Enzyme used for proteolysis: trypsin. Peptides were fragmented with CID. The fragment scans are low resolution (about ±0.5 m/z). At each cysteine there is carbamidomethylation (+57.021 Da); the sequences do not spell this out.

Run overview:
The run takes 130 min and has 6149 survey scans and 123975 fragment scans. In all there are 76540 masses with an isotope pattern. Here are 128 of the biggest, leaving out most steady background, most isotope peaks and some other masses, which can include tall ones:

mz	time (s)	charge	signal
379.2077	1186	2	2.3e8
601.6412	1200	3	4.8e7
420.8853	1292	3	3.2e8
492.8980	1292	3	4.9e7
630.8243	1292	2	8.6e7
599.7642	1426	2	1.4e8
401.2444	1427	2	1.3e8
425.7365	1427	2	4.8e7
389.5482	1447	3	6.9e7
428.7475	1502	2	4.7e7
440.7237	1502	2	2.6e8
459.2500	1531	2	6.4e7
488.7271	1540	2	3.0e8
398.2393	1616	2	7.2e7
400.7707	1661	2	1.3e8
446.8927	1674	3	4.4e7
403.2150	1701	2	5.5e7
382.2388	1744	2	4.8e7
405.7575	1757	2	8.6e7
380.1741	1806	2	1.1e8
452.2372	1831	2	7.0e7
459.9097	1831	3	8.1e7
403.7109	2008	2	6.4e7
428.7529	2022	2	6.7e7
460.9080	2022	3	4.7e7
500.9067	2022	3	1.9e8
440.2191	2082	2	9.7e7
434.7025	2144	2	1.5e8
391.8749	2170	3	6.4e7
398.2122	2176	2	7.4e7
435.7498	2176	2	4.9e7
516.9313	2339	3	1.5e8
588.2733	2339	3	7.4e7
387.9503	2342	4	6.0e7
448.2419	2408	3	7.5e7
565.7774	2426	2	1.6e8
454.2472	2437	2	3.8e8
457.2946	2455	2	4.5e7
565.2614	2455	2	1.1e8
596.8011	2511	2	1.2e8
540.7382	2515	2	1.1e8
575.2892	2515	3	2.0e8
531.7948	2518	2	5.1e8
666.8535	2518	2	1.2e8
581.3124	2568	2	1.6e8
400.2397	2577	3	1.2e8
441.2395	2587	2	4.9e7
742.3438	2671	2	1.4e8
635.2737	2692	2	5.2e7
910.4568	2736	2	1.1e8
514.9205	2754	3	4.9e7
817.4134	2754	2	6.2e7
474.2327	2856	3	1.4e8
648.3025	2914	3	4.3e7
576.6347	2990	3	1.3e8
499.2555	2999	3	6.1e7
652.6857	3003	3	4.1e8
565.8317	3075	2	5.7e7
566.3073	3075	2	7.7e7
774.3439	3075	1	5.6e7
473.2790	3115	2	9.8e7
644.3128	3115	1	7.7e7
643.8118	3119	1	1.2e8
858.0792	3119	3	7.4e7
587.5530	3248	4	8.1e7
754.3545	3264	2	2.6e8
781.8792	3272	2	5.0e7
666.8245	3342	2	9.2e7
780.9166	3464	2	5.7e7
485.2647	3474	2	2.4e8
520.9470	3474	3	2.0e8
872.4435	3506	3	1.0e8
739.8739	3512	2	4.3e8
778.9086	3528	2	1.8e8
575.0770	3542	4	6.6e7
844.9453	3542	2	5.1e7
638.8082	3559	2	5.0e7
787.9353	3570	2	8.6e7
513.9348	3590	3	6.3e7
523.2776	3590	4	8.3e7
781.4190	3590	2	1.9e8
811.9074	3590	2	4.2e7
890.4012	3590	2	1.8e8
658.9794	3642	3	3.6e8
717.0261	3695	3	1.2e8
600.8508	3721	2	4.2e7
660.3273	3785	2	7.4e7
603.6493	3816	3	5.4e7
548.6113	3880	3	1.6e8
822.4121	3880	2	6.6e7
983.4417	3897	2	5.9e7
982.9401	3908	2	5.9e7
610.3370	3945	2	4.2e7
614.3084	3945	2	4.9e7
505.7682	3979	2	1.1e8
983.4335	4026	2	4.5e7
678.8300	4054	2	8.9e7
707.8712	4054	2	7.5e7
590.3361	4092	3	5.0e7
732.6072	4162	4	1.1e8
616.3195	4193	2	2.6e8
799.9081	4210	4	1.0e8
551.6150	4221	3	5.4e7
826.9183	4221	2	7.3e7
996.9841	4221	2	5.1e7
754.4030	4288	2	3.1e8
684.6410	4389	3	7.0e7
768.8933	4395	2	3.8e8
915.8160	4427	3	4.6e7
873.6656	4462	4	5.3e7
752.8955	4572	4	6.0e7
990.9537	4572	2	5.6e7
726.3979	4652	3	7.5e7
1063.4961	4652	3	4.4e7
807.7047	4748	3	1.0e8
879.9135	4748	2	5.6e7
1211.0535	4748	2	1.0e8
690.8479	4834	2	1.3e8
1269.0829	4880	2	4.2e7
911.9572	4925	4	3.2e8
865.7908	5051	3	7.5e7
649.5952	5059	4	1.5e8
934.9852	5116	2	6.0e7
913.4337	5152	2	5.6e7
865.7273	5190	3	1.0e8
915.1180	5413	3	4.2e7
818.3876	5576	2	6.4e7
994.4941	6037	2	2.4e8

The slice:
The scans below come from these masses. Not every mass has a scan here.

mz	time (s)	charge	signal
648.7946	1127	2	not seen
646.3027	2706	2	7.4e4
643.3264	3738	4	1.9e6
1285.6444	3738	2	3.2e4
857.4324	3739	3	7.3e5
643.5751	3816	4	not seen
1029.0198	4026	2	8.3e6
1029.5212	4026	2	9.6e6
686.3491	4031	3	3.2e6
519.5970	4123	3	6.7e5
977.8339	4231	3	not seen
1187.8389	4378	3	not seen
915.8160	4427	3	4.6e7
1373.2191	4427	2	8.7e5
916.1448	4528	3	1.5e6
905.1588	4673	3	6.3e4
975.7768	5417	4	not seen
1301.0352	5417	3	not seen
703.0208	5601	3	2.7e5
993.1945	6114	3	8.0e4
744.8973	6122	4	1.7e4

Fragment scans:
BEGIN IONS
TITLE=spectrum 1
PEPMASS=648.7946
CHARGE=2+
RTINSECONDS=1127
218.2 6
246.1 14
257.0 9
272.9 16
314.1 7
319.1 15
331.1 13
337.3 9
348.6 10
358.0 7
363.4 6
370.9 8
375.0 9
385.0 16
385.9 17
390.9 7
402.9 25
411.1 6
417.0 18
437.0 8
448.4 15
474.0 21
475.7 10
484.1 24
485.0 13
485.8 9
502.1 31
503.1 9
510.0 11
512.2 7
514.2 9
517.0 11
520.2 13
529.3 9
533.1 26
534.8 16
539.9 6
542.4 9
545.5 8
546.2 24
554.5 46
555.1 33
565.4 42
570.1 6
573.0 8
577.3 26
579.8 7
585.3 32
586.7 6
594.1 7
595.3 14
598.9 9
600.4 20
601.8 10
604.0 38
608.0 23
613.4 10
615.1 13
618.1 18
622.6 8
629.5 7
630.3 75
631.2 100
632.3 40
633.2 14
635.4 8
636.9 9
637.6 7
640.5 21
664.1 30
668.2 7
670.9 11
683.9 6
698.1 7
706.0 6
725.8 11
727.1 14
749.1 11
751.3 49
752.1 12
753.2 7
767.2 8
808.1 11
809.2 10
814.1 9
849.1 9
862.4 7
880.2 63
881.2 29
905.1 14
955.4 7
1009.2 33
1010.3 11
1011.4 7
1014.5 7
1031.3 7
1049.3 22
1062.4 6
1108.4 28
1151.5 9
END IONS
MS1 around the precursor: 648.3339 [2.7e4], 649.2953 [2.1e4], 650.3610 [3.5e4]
ID: STVEESSEEATK [0.99]
Peaks accounted for: 319.1 y3; 417.0 b4; 546.2 b5; 554.5 y10++; 577.3 y5; 615.1 b6-H2O; 664.1 y6; 751.3 y7; 752.1 y7 13C; 849.1 b8; 862.4 y8-H2O; 880.2 y8; 881.2 y8 13C; 1009.2 y9; 1010.3 y9 13C; 1031.3 b10-H2O; 1049.3 b10; 1108.4 y10

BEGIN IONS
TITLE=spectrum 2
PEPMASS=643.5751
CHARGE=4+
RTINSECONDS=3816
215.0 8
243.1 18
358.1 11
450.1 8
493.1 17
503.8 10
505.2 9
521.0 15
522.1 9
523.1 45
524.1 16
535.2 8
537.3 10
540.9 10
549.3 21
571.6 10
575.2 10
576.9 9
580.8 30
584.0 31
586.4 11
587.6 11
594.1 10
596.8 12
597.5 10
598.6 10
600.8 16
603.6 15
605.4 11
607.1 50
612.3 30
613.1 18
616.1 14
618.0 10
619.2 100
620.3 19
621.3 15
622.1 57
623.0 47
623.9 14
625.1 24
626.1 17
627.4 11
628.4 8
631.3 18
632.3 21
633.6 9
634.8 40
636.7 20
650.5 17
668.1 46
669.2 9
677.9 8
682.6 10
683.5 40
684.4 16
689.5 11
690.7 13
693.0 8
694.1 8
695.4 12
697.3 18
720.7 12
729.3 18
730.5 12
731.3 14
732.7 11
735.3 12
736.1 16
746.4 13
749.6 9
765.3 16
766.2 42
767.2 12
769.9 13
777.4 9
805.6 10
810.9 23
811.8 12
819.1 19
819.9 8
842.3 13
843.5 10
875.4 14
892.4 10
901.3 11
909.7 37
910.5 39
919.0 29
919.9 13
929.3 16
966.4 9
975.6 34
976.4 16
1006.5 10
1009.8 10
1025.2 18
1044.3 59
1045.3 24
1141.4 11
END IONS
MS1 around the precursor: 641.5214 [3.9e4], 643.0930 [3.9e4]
ID: SNIDRLEGDHQLLQ(deam)ESLVFDNK [0.40]; else SN(deam)IDRLEGDHQLLQESLVFDNK [0.40]; else SNIDRLEGDHQ(deam)LLQESLVFDNK [0.10]
Positional isomers that this scan does not fully resolve.
Peaks accounted for (top candidate): 523.1 y4; 524.1 y4 13C; 584.0 b15+++; 586.4 b5; 622.1 y5; 633.6 b11++; 735.3 y6; 746.4 b13++; 810.9 b14++; 875.4 b15++; 919.0 b16++; 975.6 b17++; 1025.2 b18++

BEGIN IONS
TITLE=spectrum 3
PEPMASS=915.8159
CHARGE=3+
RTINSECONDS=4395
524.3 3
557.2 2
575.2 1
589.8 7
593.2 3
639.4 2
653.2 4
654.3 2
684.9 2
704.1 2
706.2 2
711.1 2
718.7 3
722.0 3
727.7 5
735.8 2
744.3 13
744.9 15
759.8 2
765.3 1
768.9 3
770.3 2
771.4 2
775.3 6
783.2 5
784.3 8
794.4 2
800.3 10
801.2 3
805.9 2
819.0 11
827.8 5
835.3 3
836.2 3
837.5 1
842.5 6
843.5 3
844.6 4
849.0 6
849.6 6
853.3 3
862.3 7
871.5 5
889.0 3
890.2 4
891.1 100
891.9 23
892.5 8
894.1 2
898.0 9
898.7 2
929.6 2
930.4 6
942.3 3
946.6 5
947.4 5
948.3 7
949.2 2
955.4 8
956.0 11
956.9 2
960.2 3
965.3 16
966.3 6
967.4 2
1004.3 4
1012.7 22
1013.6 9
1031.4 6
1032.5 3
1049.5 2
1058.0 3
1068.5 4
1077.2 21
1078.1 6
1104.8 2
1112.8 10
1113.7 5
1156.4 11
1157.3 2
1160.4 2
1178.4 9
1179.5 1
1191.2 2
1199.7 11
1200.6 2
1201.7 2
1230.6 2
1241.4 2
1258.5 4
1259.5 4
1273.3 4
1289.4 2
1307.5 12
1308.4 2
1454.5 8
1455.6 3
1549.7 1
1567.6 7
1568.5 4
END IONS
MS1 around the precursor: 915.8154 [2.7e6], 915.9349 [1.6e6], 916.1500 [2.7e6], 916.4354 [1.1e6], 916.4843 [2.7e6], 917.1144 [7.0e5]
ID: SLFSSAENEPPVPLVGNWRPPQPVK [0.99]
Peaks accounted for: 593.2 b6; 744.9 y13++; 784.3 b15++; 800.3 y22+++; 836.2 b8; 842.5 y15++; 891.1 y16++; 948.3 b9-NH3; 949.2 b9-NH3 13C; 955.4 y17++; 965.3 b9; 966.3 b9 13C; 1012.7 y18++; 1077.2 y19++; 1112.8 y20++; 1156.4 y21++; 1178.4 y10; 1179.5 y10 13C; 1199.7 y22++; 1258.5 b12; 1567.6 b15; 1568.5 b15 13C

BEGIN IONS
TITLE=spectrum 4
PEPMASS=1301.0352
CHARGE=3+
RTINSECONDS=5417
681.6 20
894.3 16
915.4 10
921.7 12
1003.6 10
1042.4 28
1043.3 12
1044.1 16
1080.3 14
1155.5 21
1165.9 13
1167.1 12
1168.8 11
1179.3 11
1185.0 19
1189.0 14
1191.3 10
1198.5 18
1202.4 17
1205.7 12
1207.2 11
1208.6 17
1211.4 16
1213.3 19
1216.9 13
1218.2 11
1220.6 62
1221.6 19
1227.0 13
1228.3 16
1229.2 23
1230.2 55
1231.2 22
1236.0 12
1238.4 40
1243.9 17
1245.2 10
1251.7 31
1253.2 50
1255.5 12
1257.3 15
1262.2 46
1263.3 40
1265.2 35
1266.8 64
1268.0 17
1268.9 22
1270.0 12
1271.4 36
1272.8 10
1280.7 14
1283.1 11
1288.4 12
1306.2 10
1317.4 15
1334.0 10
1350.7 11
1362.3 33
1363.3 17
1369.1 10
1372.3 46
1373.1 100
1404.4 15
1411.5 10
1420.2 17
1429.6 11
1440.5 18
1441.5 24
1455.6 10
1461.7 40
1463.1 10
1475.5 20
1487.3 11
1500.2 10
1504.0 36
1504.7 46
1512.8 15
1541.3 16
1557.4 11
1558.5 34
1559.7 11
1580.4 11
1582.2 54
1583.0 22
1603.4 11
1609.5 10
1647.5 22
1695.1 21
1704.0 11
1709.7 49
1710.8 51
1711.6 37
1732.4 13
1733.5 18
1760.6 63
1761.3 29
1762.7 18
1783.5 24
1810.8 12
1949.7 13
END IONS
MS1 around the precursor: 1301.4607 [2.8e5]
ID: LPAVGGNEGVGQVIAVGSSVSALKPGDWVIPANAGLGTWR as its M+1 isotope [0.50]; else LPAVGGNEGVGQVIAVGSSVSALKPGDWVIPAN(deam)AGLGTWR [0.25]
Either deamidation, or the instrument picked a heavier isotope.
Peaks accounted for (top candidate): 894.3 b10; 1042.4 y10; 1043.3 y10 13C; 1155.5 y11; 1220.6 y24++; 1373.1 b29++; 1411.5 y28++; 1429.6 b30++; 1440.5 y13; 1461.7 b16; 1475.5 y29++; 1504.0 y30++; 1504.7 b32-H2O++; 1582.2 y32++; 1709.7 y16; 1710.8 y16 13C; 1760.6 y36++

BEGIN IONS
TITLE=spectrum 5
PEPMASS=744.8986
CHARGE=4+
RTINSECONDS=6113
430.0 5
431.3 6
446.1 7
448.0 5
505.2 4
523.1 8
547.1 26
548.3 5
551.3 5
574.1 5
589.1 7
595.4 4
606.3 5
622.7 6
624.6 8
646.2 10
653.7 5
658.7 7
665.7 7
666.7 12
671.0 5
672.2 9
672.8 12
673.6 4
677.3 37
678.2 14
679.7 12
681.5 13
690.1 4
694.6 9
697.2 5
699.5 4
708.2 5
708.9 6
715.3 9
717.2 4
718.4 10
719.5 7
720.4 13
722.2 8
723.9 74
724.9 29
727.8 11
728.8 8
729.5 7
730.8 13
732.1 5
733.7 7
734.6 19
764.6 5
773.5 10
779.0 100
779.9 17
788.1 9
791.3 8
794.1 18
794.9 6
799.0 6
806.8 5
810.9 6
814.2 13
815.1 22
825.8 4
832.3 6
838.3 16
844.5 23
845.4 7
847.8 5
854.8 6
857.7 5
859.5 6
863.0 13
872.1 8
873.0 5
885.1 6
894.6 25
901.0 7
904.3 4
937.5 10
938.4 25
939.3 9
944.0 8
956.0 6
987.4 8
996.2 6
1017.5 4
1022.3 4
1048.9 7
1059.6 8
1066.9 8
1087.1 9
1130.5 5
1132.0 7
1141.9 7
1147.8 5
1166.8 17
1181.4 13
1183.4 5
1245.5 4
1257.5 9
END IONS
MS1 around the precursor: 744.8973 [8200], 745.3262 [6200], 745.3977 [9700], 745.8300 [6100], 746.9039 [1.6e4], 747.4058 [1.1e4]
ID: EVLAQLHEEAQLLAELSDQAAAVTWLK [0.99]
Peaks accounted for: 547.1 y4; 548.3 y4 13C; 646.2 y5; 681.5 b12++; 773.5 b14++ or b7-H2O; 791.3 b7; 838.3 b15++; 859.5 y8; 894.6 b16++; 938.4 b17++; 1059.6 b19++

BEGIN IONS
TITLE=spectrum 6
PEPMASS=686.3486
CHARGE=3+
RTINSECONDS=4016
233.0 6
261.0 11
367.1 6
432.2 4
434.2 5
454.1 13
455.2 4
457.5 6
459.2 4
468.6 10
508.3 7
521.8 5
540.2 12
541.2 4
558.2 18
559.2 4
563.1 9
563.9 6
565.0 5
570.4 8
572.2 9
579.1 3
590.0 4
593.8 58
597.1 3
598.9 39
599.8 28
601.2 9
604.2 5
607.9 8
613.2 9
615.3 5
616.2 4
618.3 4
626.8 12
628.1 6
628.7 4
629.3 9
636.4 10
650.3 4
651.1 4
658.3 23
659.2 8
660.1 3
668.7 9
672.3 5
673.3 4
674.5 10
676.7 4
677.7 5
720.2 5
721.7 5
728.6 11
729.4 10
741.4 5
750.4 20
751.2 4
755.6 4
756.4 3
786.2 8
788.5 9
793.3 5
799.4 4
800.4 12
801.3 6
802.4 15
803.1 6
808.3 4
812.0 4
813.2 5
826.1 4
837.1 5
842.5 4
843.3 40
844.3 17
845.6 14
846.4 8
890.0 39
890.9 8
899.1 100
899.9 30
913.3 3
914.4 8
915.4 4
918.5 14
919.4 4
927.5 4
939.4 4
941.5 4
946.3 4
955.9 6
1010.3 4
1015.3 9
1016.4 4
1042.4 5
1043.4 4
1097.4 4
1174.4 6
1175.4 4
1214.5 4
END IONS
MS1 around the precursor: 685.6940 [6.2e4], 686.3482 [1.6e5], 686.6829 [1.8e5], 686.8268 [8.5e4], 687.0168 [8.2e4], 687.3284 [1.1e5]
ID: FLPTVGGQLETAGQGFSYGK [0.99]
Peaks accounted for: 261.0 b2; 367.1 y3; 454.1 y4; 455.2 y4 13C; 459.2 b4; 508.3 y10++; 540.2 b5-H2O; 541.2 b5-H2O 13C; 558.2 b5; 559.2 b5 13C; 572.2 b11++; 598.9 b12-H2O++; 601.2 y5; 615.3 b6; 629.3 y12++; 636.4 b13++; 658.3 y6; 659.2 y6 13C; 672.3 b7; 750.4 y15++; 786.2 y7; 802.4 b16++; 843.3 y8; 844.3 y8 13C; 890.0 y18-H2O++; 899.1 y18++; 914.4 y9; 915.4 y9 13C; 918.5 b18-H2O++; 1015.3 y10; 1016.4 y10 13C; 1042.4 b10; 1043.4 b10 13C; 1214.5 b12

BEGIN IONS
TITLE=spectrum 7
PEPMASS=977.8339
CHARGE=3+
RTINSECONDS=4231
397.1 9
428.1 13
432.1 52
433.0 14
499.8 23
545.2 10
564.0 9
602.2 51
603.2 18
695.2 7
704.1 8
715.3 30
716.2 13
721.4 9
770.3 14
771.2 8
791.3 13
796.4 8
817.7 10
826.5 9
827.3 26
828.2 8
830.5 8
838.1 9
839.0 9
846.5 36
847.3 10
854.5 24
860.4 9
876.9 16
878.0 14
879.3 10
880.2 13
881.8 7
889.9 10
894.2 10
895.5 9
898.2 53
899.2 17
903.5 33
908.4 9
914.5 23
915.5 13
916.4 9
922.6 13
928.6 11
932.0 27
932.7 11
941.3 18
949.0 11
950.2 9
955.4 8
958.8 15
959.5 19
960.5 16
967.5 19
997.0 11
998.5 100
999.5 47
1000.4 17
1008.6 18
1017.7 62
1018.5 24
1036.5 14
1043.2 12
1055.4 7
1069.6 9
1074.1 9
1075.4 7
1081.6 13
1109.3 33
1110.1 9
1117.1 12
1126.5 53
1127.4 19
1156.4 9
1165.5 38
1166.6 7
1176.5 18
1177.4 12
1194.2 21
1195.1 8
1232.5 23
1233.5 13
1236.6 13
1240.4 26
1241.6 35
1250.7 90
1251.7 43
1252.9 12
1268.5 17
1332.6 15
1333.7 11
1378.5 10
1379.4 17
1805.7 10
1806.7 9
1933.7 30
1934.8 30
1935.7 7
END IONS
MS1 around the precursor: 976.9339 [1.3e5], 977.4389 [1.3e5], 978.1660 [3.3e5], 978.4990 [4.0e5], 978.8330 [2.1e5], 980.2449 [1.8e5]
ID: GPSGEP(ox)GTAGAP(ox)GTAGPQGLLGAP(ox)GILGLP(ox)GSR [0.40]
Peaks accounted for: 428.1 b5; 432.1 y4; 433.0 y4 13C; 499.8 y10++; 545.2 y5; 602.2 y6; 603.2 y6 13C; 715.3 y7; 716.2 y7 13C; 770.3 b9; 771.2 b9 13C; 817.7 y17++; 827.3 b10; 846.5 y18++; 880.2 b11-H2O; 881.8 y19++; 898.2 b11; 899.2 b11 13C; 903.5 b21++; 932.0 b22++; 932.7 y20++; 967.5 b23++; 998.5 y10; 999.5 y10 13C; 1008.6 y22-H2O++; 1017.7 y22++; 1069.6 y11; 1081.6 y24++; 1109.3 b26++; 1117.1 y25++; 1126.5 y12; 1127.4 y12 13C; 1165.5 b27++; 1194.2 b28++; 1240.4 b15; 1241.6 b29-H2O++; 1250.7 b29++; 1379.4 b32++; 1805.7 b21; 1806.7 b21 13C; 1933.7 b23; 1934.8 b23 13C

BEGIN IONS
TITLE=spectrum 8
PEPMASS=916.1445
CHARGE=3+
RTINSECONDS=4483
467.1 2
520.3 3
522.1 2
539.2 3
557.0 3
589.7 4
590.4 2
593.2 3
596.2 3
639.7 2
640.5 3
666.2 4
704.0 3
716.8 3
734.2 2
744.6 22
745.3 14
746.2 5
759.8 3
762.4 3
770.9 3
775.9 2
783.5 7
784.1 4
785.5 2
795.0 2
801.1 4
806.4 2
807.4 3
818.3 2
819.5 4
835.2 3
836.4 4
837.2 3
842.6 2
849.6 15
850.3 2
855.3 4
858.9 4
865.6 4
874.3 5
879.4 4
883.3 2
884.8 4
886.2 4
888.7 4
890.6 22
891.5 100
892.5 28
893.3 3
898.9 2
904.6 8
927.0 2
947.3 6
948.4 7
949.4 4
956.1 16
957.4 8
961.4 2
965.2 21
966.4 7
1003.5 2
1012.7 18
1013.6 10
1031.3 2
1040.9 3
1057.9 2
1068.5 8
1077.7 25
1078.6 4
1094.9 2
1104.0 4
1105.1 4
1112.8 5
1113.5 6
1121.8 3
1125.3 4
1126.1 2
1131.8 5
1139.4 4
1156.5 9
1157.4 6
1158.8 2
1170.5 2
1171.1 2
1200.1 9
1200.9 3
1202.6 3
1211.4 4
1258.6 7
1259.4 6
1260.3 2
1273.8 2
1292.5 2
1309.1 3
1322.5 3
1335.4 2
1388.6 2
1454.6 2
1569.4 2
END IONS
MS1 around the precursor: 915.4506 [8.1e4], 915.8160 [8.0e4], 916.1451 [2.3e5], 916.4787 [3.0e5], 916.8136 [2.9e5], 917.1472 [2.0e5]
Compared with scan 3, the neutral mass is about 0.99 Da heavier. Shared peaks include that scan's b8, b9, b12, y16++, y18++, y19++, y21++ and y22++.
ID: SLFSSAENEPPVPLVGNWRPPQ(deam)PVK [0.85]; else SLFSSAENEPPVPLVGN(deam)WRPPQPVK [0.05]
Positional isomers that this scan does not fully resolve.
Peaks accounted for (top candidate): 522.1 b5; 593.2 b6; 666.2 y6; 836.4 b8; 849.6 y23+++; 891.5 y16++; 956.1 y17++; 965.2 b9; 966.4 b9 13C; 1012.7 y18++; 1077.7 y19++; 1156.5 y21++; 1200.1 y22++; 1258.6 b12; 1259.4 b12 13C; 1273.8 y23++

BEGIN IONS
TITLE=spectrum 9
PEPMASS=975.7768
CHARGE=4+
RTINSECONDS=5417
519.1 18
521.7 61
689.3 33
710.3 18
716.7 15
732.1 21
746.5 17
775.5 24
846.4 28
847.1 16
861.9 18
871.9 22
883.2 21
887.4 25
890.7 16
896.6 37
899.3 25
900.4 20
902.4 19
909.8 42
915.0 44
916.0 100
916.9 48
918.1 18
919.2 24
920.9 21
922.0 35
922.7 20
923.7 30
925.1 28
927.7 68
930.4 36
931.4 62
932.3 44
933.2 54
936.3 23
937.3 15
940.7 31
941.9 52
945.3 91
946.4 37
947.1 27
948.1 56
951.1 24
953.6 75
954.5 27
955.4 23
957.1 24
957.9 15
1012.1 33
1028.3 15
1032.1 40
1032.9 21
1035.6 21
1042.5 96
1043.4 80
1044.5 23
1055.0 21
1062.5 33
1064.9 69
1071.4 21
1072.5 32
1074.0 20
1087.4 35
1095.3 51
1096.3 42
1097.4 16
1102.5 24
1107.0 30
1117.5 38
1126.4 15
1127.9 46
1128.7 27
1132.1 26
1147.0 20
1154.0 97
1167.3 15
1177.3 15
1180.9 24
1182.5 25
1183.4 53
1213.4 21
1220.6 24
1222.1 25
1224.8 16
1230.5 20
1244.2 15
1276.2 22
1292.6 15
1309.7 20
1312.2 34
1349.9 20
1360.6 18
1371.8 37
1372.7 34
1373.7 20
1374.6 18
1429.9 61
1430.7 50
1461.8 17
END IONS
ID: LPAVGGNEGVGQVIAVGSSVSALKPGDWVIPANAGLGTWR [0.90]
Peaks accounted for: 519.1 y4; 689.3 y6; 896.6 b20++; 945.3 y9; 946.4 y9 13C; 1032.1 b23++; 1042.5 y10; 1043.4 y10 13C; 1055.0 y20++ or y32+++; 1429.9 b30++; 1461.8 b16

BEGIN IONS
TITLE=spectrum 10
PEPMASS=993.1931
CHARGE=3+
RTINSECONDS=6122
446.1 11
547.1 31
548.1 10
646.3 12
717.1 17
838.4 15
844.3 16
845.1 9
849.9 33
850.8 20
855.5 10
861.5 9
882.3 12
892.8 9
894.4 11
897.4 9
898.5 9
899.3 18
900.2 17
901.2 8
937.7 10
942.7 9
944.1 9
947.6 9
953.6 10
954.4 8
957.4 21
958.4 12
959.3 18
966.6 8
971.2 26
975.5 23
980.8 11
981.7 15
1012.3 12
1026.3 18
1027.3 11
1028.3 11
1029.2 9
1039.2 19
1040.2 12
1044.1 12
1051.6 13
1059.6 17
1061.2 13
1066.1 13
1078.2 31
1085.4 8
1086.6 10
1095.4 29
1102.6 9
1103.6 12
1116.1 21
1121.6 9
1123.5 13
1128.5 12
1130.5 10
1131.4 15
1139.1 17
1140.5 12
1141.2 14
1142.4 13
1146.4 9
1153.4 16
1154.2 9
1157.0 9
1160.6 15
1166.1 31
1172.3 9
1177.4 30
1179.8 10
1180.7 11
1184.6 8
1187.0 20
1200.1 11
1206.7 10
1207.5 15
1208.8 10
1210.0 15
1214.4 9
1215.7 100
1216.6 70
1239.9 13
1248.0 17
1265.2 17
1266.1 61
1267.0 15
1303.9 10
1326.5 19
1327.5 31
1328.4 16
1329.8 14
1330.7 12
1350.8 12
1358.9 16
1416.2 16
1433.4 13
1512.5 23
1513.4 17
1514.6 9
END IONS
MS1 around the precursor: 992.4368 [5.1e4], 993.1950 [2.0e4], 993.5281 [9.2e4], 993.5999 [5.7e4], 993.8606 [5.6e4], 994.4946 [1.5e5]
ID: EVLAQLHEEAQLLAELSDQAAAVTWLK as its M+1 isotope [0.30]
Peaks accounted for: 547.1 y4; 548.1 y4 13C; 646.3 y5; 894.4 b16++; 1059.6 b19++; 1102.6 y10; 1166.1 b22++; 1215.7 b23++; 1266.1 b24++

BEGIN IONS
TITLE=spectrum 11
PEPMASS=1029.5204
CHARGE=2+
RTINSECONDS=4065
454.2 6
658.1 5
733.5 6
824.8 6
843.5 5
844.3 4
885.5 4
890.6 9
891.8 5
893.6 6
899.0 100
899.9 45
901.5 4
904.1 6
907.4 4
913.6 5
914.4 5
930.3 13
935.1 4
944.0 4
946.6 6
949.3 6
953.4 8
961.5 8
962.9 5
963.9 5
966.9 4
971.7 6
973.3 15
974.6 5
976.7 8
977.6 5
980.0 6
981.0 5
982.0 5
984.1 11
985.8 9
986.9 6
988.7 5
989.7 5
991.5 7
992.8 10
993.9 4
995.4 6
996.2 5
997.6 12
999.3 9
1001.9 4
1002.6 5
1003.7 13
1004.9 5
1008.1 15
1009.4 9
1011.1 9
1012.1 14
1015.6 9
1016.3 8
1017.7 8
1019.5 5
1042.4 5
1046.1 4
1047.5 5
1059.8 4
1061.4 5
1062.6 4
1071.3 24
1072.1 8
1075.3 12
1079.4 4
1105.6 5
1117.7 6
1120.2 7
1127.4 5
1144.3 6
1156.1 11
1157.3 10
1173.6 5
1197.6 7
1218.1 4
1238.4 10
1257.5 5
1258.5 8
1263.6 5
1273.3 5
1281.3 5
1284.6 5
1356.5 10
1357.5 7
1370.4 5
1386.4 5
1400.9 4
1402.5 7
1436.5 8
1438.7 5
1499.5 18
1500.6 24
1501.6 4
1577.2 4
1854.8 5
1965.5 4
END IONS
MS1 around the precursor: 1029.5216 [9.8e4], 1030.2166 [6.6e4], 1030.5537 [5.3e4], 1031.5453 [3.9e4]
ID: FLPTVGGQLETAGQGFSYGK as its M+1 isotope [0.90]
Peaks accounted for: 454.2 y4; 843.5 y8; 885.5 a9; 899.0 y18++; 913.6 b9; 997.6 y10-H2O; 1015.6 y10; 1042.4 b10; 1127.4 y11-NH3; 1197.6 b12-NH3; 1257.5 y12; 1438.7 b15-H2O; 1499.5 y15

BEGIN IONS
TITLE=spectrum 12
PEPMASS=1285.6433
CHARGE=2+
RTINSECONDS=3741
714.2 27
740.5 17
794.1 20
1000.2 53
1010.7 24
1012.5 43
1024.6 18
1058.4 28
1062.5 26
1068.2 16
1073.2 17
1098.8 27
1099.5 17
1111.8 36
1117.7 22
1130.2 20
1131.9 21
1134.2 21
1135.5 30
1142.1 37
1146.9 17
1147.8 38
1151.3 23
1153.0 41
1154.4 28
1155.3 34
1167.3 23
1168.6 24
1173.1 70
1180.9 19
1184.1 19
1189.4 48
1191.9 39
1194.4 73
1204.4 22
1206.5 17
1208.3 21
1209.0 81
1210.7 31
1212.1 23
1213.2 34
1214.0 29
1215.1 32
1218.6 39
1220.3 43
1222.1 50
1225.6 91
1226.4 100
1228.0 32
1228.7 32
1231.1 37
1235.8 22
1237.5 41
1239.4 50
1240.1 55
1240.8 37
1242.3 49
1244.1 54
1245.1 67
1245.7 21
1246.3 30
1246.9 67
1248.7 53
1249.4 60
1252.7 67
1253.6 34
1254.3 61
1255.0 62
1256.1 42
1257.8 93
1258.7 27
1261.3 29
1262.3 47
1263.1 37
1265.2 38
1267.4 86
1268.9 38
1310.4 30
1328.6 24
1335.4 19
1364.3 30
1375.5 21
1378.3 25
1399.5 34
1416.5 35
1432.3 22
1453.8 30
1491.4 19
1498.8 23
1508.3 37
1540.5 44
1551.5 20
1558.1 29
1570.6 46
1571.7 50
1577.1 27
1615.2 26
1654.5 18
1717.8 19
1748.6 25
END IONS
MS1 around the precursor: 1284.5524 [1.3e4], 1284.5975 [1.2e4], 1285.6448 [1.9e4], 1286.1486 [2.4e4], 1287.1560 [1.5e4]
ID: SNIDRLEGDHQLLQESLVFDNK [0.90]
Peaks accounted for: 1242.3 y21++; 1570.6 y13; 1571.7 y13 13C

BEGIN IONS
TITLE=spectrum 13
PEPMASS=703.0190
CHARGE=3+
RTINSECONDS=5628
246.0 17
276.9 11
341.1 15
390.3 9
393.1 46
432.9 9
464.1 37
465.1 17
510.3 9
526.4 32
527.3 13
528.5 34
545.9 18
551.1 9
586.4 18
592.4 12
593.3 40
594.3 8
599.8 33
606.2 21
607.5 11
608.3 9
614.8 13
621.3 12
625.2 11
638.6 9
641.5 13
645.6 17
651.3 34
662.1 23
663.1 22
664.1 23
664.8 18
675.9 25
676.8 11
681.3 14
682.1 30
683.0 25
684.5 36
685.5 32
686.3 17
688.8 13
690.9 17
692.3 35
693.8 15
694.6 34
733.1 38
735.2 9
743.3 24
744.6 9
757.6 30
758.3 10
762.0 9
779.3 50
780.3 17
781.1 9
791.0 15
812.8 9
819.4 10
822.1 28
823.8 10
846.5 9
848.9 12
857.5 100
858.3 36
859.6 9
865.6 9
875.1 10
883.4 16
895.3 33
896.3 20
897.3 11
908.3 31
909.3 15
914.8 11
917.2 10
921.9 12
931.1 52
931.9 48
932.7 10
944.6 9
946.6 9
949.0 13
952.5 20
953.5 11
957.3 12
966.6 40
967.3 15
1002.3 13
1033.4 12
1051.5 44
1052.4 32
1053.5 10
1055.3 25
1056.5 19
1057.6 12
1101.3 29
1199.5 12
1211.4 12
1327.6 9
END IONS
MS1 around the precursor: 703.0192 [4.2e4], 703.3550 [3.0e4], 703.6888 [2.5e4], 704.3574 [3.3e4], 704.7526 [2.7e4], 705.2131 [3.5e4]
ID: QIVWN(deam)GPVGVFEWEAFAR as its M+1 isotope [0.90]
Peaks accounted for: 246.0 y2; 341.1 b3; 393.1 y3; 464.1 y4; 526.4 b10++; 593.3 y5; 594.3 y5 13C; 599.8 b11++; 606.2 y10++; 625.2 b5-NH3; 681.3 b6-H2O; 733.1 y13++; 757.6 b13++; 779.3 y6; 780.3 y6 13C; 822.1 b14++; 857.5 b15++; 883.4 y15++; 895.3 b8; 896.3 b8 13C; 908.3 y7; 909.3 y7 13C; 931.1 b16++; 952.5 b9; 953.5 b9 13C; 966.6 b17++; 1033.4 b10-H2O; 1051.5 b10; 1052.4 b10 13C; 1055.3 y8; 1056.5 y8 13C; 1211.4 y10; 1327.6 b12

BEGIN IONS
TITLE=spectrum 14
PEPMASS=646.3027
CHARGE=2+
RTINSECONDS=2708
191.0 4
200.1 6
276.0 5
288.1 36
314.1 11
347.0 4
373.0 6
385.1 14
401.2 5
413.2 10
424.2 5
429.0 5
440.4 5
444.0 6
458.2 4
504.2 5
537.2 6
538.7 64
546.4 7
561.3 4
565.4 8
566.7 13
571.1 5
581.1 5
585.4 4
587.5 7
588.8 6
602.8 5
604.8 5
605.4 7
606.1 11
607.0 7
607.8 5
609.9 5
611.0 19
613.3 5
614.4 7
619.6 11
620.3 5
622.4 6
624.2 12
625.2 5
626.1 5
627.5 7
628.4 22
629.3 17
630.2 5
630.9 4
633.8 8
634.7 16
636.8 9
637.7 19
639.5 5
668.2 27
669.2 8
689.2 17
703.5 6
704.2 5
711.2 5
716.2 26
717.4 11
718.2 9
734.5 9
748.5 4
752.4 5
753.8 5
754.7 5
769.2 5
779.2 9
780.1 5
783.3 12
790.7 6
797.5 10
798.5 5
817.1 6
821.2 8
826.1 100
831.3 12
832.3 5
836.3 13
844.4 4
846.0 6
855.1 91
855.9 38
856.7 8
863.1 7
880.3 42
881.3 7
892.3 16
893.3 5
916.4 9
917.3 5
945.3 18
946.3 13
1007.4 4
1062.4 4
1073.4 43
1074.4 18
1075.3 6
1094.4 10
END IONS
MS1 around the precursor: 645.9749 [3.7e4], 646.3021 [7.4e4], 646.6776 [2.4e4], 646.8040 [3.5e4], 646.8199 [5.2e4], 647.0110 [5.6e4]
ID: SMGANYSSYLAK [0.90]
Peaks accounted for: 191.0 a2; 200.1 y2-H2O; 276.0 b3; 314.1 y3-NH3; 347.0 b4; 444.0 b5-NH3; 581.1 y5; 606.1 b6-H2O; 624.2 b6; 625.2 b6 13C; 668.2 y6; 669.2 y6 13C; 711.2 b7; 831.3 y7; 832.3 y7 13C; 945.3 y8; 946.3 y8 13C; 1073.4 y10

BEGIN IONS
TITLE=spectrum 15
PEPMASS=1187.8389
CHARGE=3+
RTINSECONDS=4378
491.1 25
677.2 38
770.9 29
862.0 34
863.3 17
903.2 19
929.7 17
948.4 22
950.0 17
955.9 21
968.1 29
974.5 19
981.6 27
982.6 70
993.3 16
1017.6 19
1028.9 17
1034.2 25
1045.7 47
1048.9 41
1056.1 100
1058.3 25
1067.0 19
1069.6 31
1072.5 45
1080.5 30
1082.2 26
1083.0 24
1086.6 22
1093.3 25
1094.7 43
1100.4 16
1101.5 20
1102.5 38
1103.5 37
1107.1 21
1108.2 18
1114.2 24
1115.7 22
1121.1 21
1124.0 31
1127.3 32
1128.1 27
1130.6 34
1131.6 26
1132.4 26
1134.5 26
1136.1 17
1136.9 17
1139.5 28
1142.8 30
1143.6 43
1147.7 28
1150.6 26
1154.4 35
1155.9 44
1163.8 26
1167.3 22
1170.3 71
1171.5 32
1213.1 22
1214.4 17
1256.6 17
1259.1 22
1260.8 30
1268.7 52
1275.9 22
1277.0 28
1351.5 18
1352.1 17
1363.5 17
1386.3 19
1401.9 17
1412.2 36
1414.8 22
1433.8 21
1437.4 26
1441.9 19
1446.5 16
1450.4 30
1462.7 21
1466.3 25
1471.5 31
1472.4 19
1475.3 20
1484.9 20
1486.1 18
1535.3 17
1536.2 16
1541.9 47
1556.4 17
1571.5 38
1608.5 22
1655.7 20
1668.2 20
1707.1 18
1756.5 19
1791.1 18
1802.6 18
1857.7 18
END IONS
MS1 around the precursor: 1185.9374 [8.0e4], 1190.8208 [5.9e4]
ID: YEGTWSNGLQDGYGVETYGDGGTYQGQ(deam)WAGGMR [0.70]; else YEGTWSNGLQDGYGVETYGDGGTYQ(deam)GQWAGGMR [0.30]
Positional isomers that this scan does not fully resolve.
Peaks accounted for (top candidate): 491.1 y5; 677.2 y6; 863.3 y8; 903.2 y17++; 929.7 b17++; 968.1 y18++; 1017.6 y19++; 1045.7 y20++; 1127.3 y21++; 1154.4 y10; 1155.9 y22++; 1351.5 y13-H2O; 1471.5 b13; 1472.4 b13 13C; 1556.4 y29++; 1571.5 b29++; 1756.5 b16; 1857.7 b17

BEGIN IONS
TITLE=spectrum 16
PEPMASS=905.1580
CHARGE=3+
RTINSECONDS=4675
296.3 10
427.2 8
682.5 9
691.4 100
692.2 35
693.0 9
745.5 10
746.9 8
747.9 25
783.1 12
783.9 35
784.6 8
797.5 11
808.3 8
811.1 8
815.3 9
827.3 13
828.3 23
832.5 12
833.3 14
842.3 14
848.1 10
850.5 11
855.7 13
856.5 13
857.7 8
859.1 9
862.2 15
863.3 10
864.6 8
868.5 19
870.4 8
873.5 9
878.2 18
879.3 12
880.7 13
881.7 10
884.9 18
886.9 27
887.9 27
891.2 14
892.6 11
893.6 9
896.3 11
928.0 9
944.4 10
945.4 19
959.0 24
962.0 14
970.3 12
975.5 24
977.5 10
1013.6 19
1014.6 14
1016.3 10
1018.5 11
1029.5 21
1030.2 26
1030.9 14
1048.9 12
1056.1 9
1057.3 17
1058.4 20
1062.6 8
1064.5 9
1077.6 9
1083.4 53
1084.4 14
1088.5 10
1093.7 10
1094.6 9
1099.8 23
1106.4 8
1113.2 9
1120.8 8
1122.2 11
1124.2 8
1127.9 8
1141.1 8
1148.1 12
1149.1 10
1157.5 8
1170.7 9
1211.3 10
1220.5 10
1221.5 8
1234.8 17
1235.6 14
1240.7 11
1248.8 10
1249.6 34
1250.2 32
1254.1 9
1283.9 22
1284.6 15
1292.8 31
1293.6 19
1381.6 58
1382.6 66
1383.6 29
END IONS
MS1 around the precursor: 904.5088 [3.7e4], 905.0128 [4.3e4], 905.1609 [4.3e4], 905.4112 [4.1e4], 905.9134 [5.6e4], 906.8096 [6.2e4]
ID: KSPTGPLDRDALLQYLEQQALEVK as its M+1 isotope [0.90]
Peaks accounted for: 746.9 b14++; 944.4 y8; 959.0 y16++; 1013.6 b18++; 1077.6 b19++; 1220.5 y10; 1221.5 y10 13C; 1249.6 y22++; 1283.9 b23++ or y23-H2O++; 1292.8 y23++

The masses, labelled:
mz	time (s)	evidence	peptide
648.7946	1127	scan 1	STVEESSEEATK
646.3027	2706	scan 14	SMGANYSSYLAK
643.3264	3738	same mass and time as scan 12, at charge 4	SNIDRLEGDHQLLQESLVFDNK
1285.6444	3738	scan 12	SNIDRLEGDHQLLQESLVFDNK
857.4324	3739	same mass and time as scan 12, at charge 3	SNIDRLEGDHQLLQESLVFDNK
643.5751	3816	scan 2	SNIDRLEGDHQLLQ(deam)ESLVFDNK (site uncertain)
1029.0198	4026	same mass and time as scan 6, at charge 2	FLPTVGGQLETAGQGFSYGK
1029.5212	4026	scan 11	FLPTVGGQLETAGQGFSYGK as its M+1 isotope
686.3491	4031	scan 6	FLPTVGGQLETAGQGFSYGK
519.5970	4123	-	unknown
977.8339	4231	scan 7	GPSGEP(ox)GTAGAP(ox)GTAGPQGLLGAP(ox)GILGLP(ox)GSR (only a guess)
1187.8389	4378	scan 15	YEGTWSNGLQDGYGVETYGDGGTYQGQ(deam)WAGGMR (site uncertain)
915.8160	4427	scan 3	SLFSSAENEPPVPLVGNWRPPQPVK
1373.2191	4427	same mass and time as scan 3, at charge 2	SLFSSAENEPPVPLVGNWRPPQPVK
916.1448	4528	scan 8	SLFSSAENEPPVPLVGNWRPPQ(deam)PVK (site uncertain)
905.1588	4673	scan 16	KSPTGPLDRDALLQYLEQQALEVK as its M+1 isotope
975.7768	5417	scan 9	LPAVGGNEGVGQVIAVGSSVSALKPGDWVIPANAGLGTWR
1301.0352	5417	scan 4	LPAVGGNEGVGQVIAVGSSVSALKPGDWVIPANAGLGTWR as its M+1 isotope (only a guess)
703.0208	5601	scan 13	QIVWN(deam)GPVGVFEWEAFAR as its M+1 isotope
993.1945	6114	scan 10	EVLAQLHEEAQLLAELSDQAAAVTWLK as its M+1 isotope (only a guess)
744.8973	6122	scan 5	EVLAQLHEEAQLLAELSDQAAAVTWLK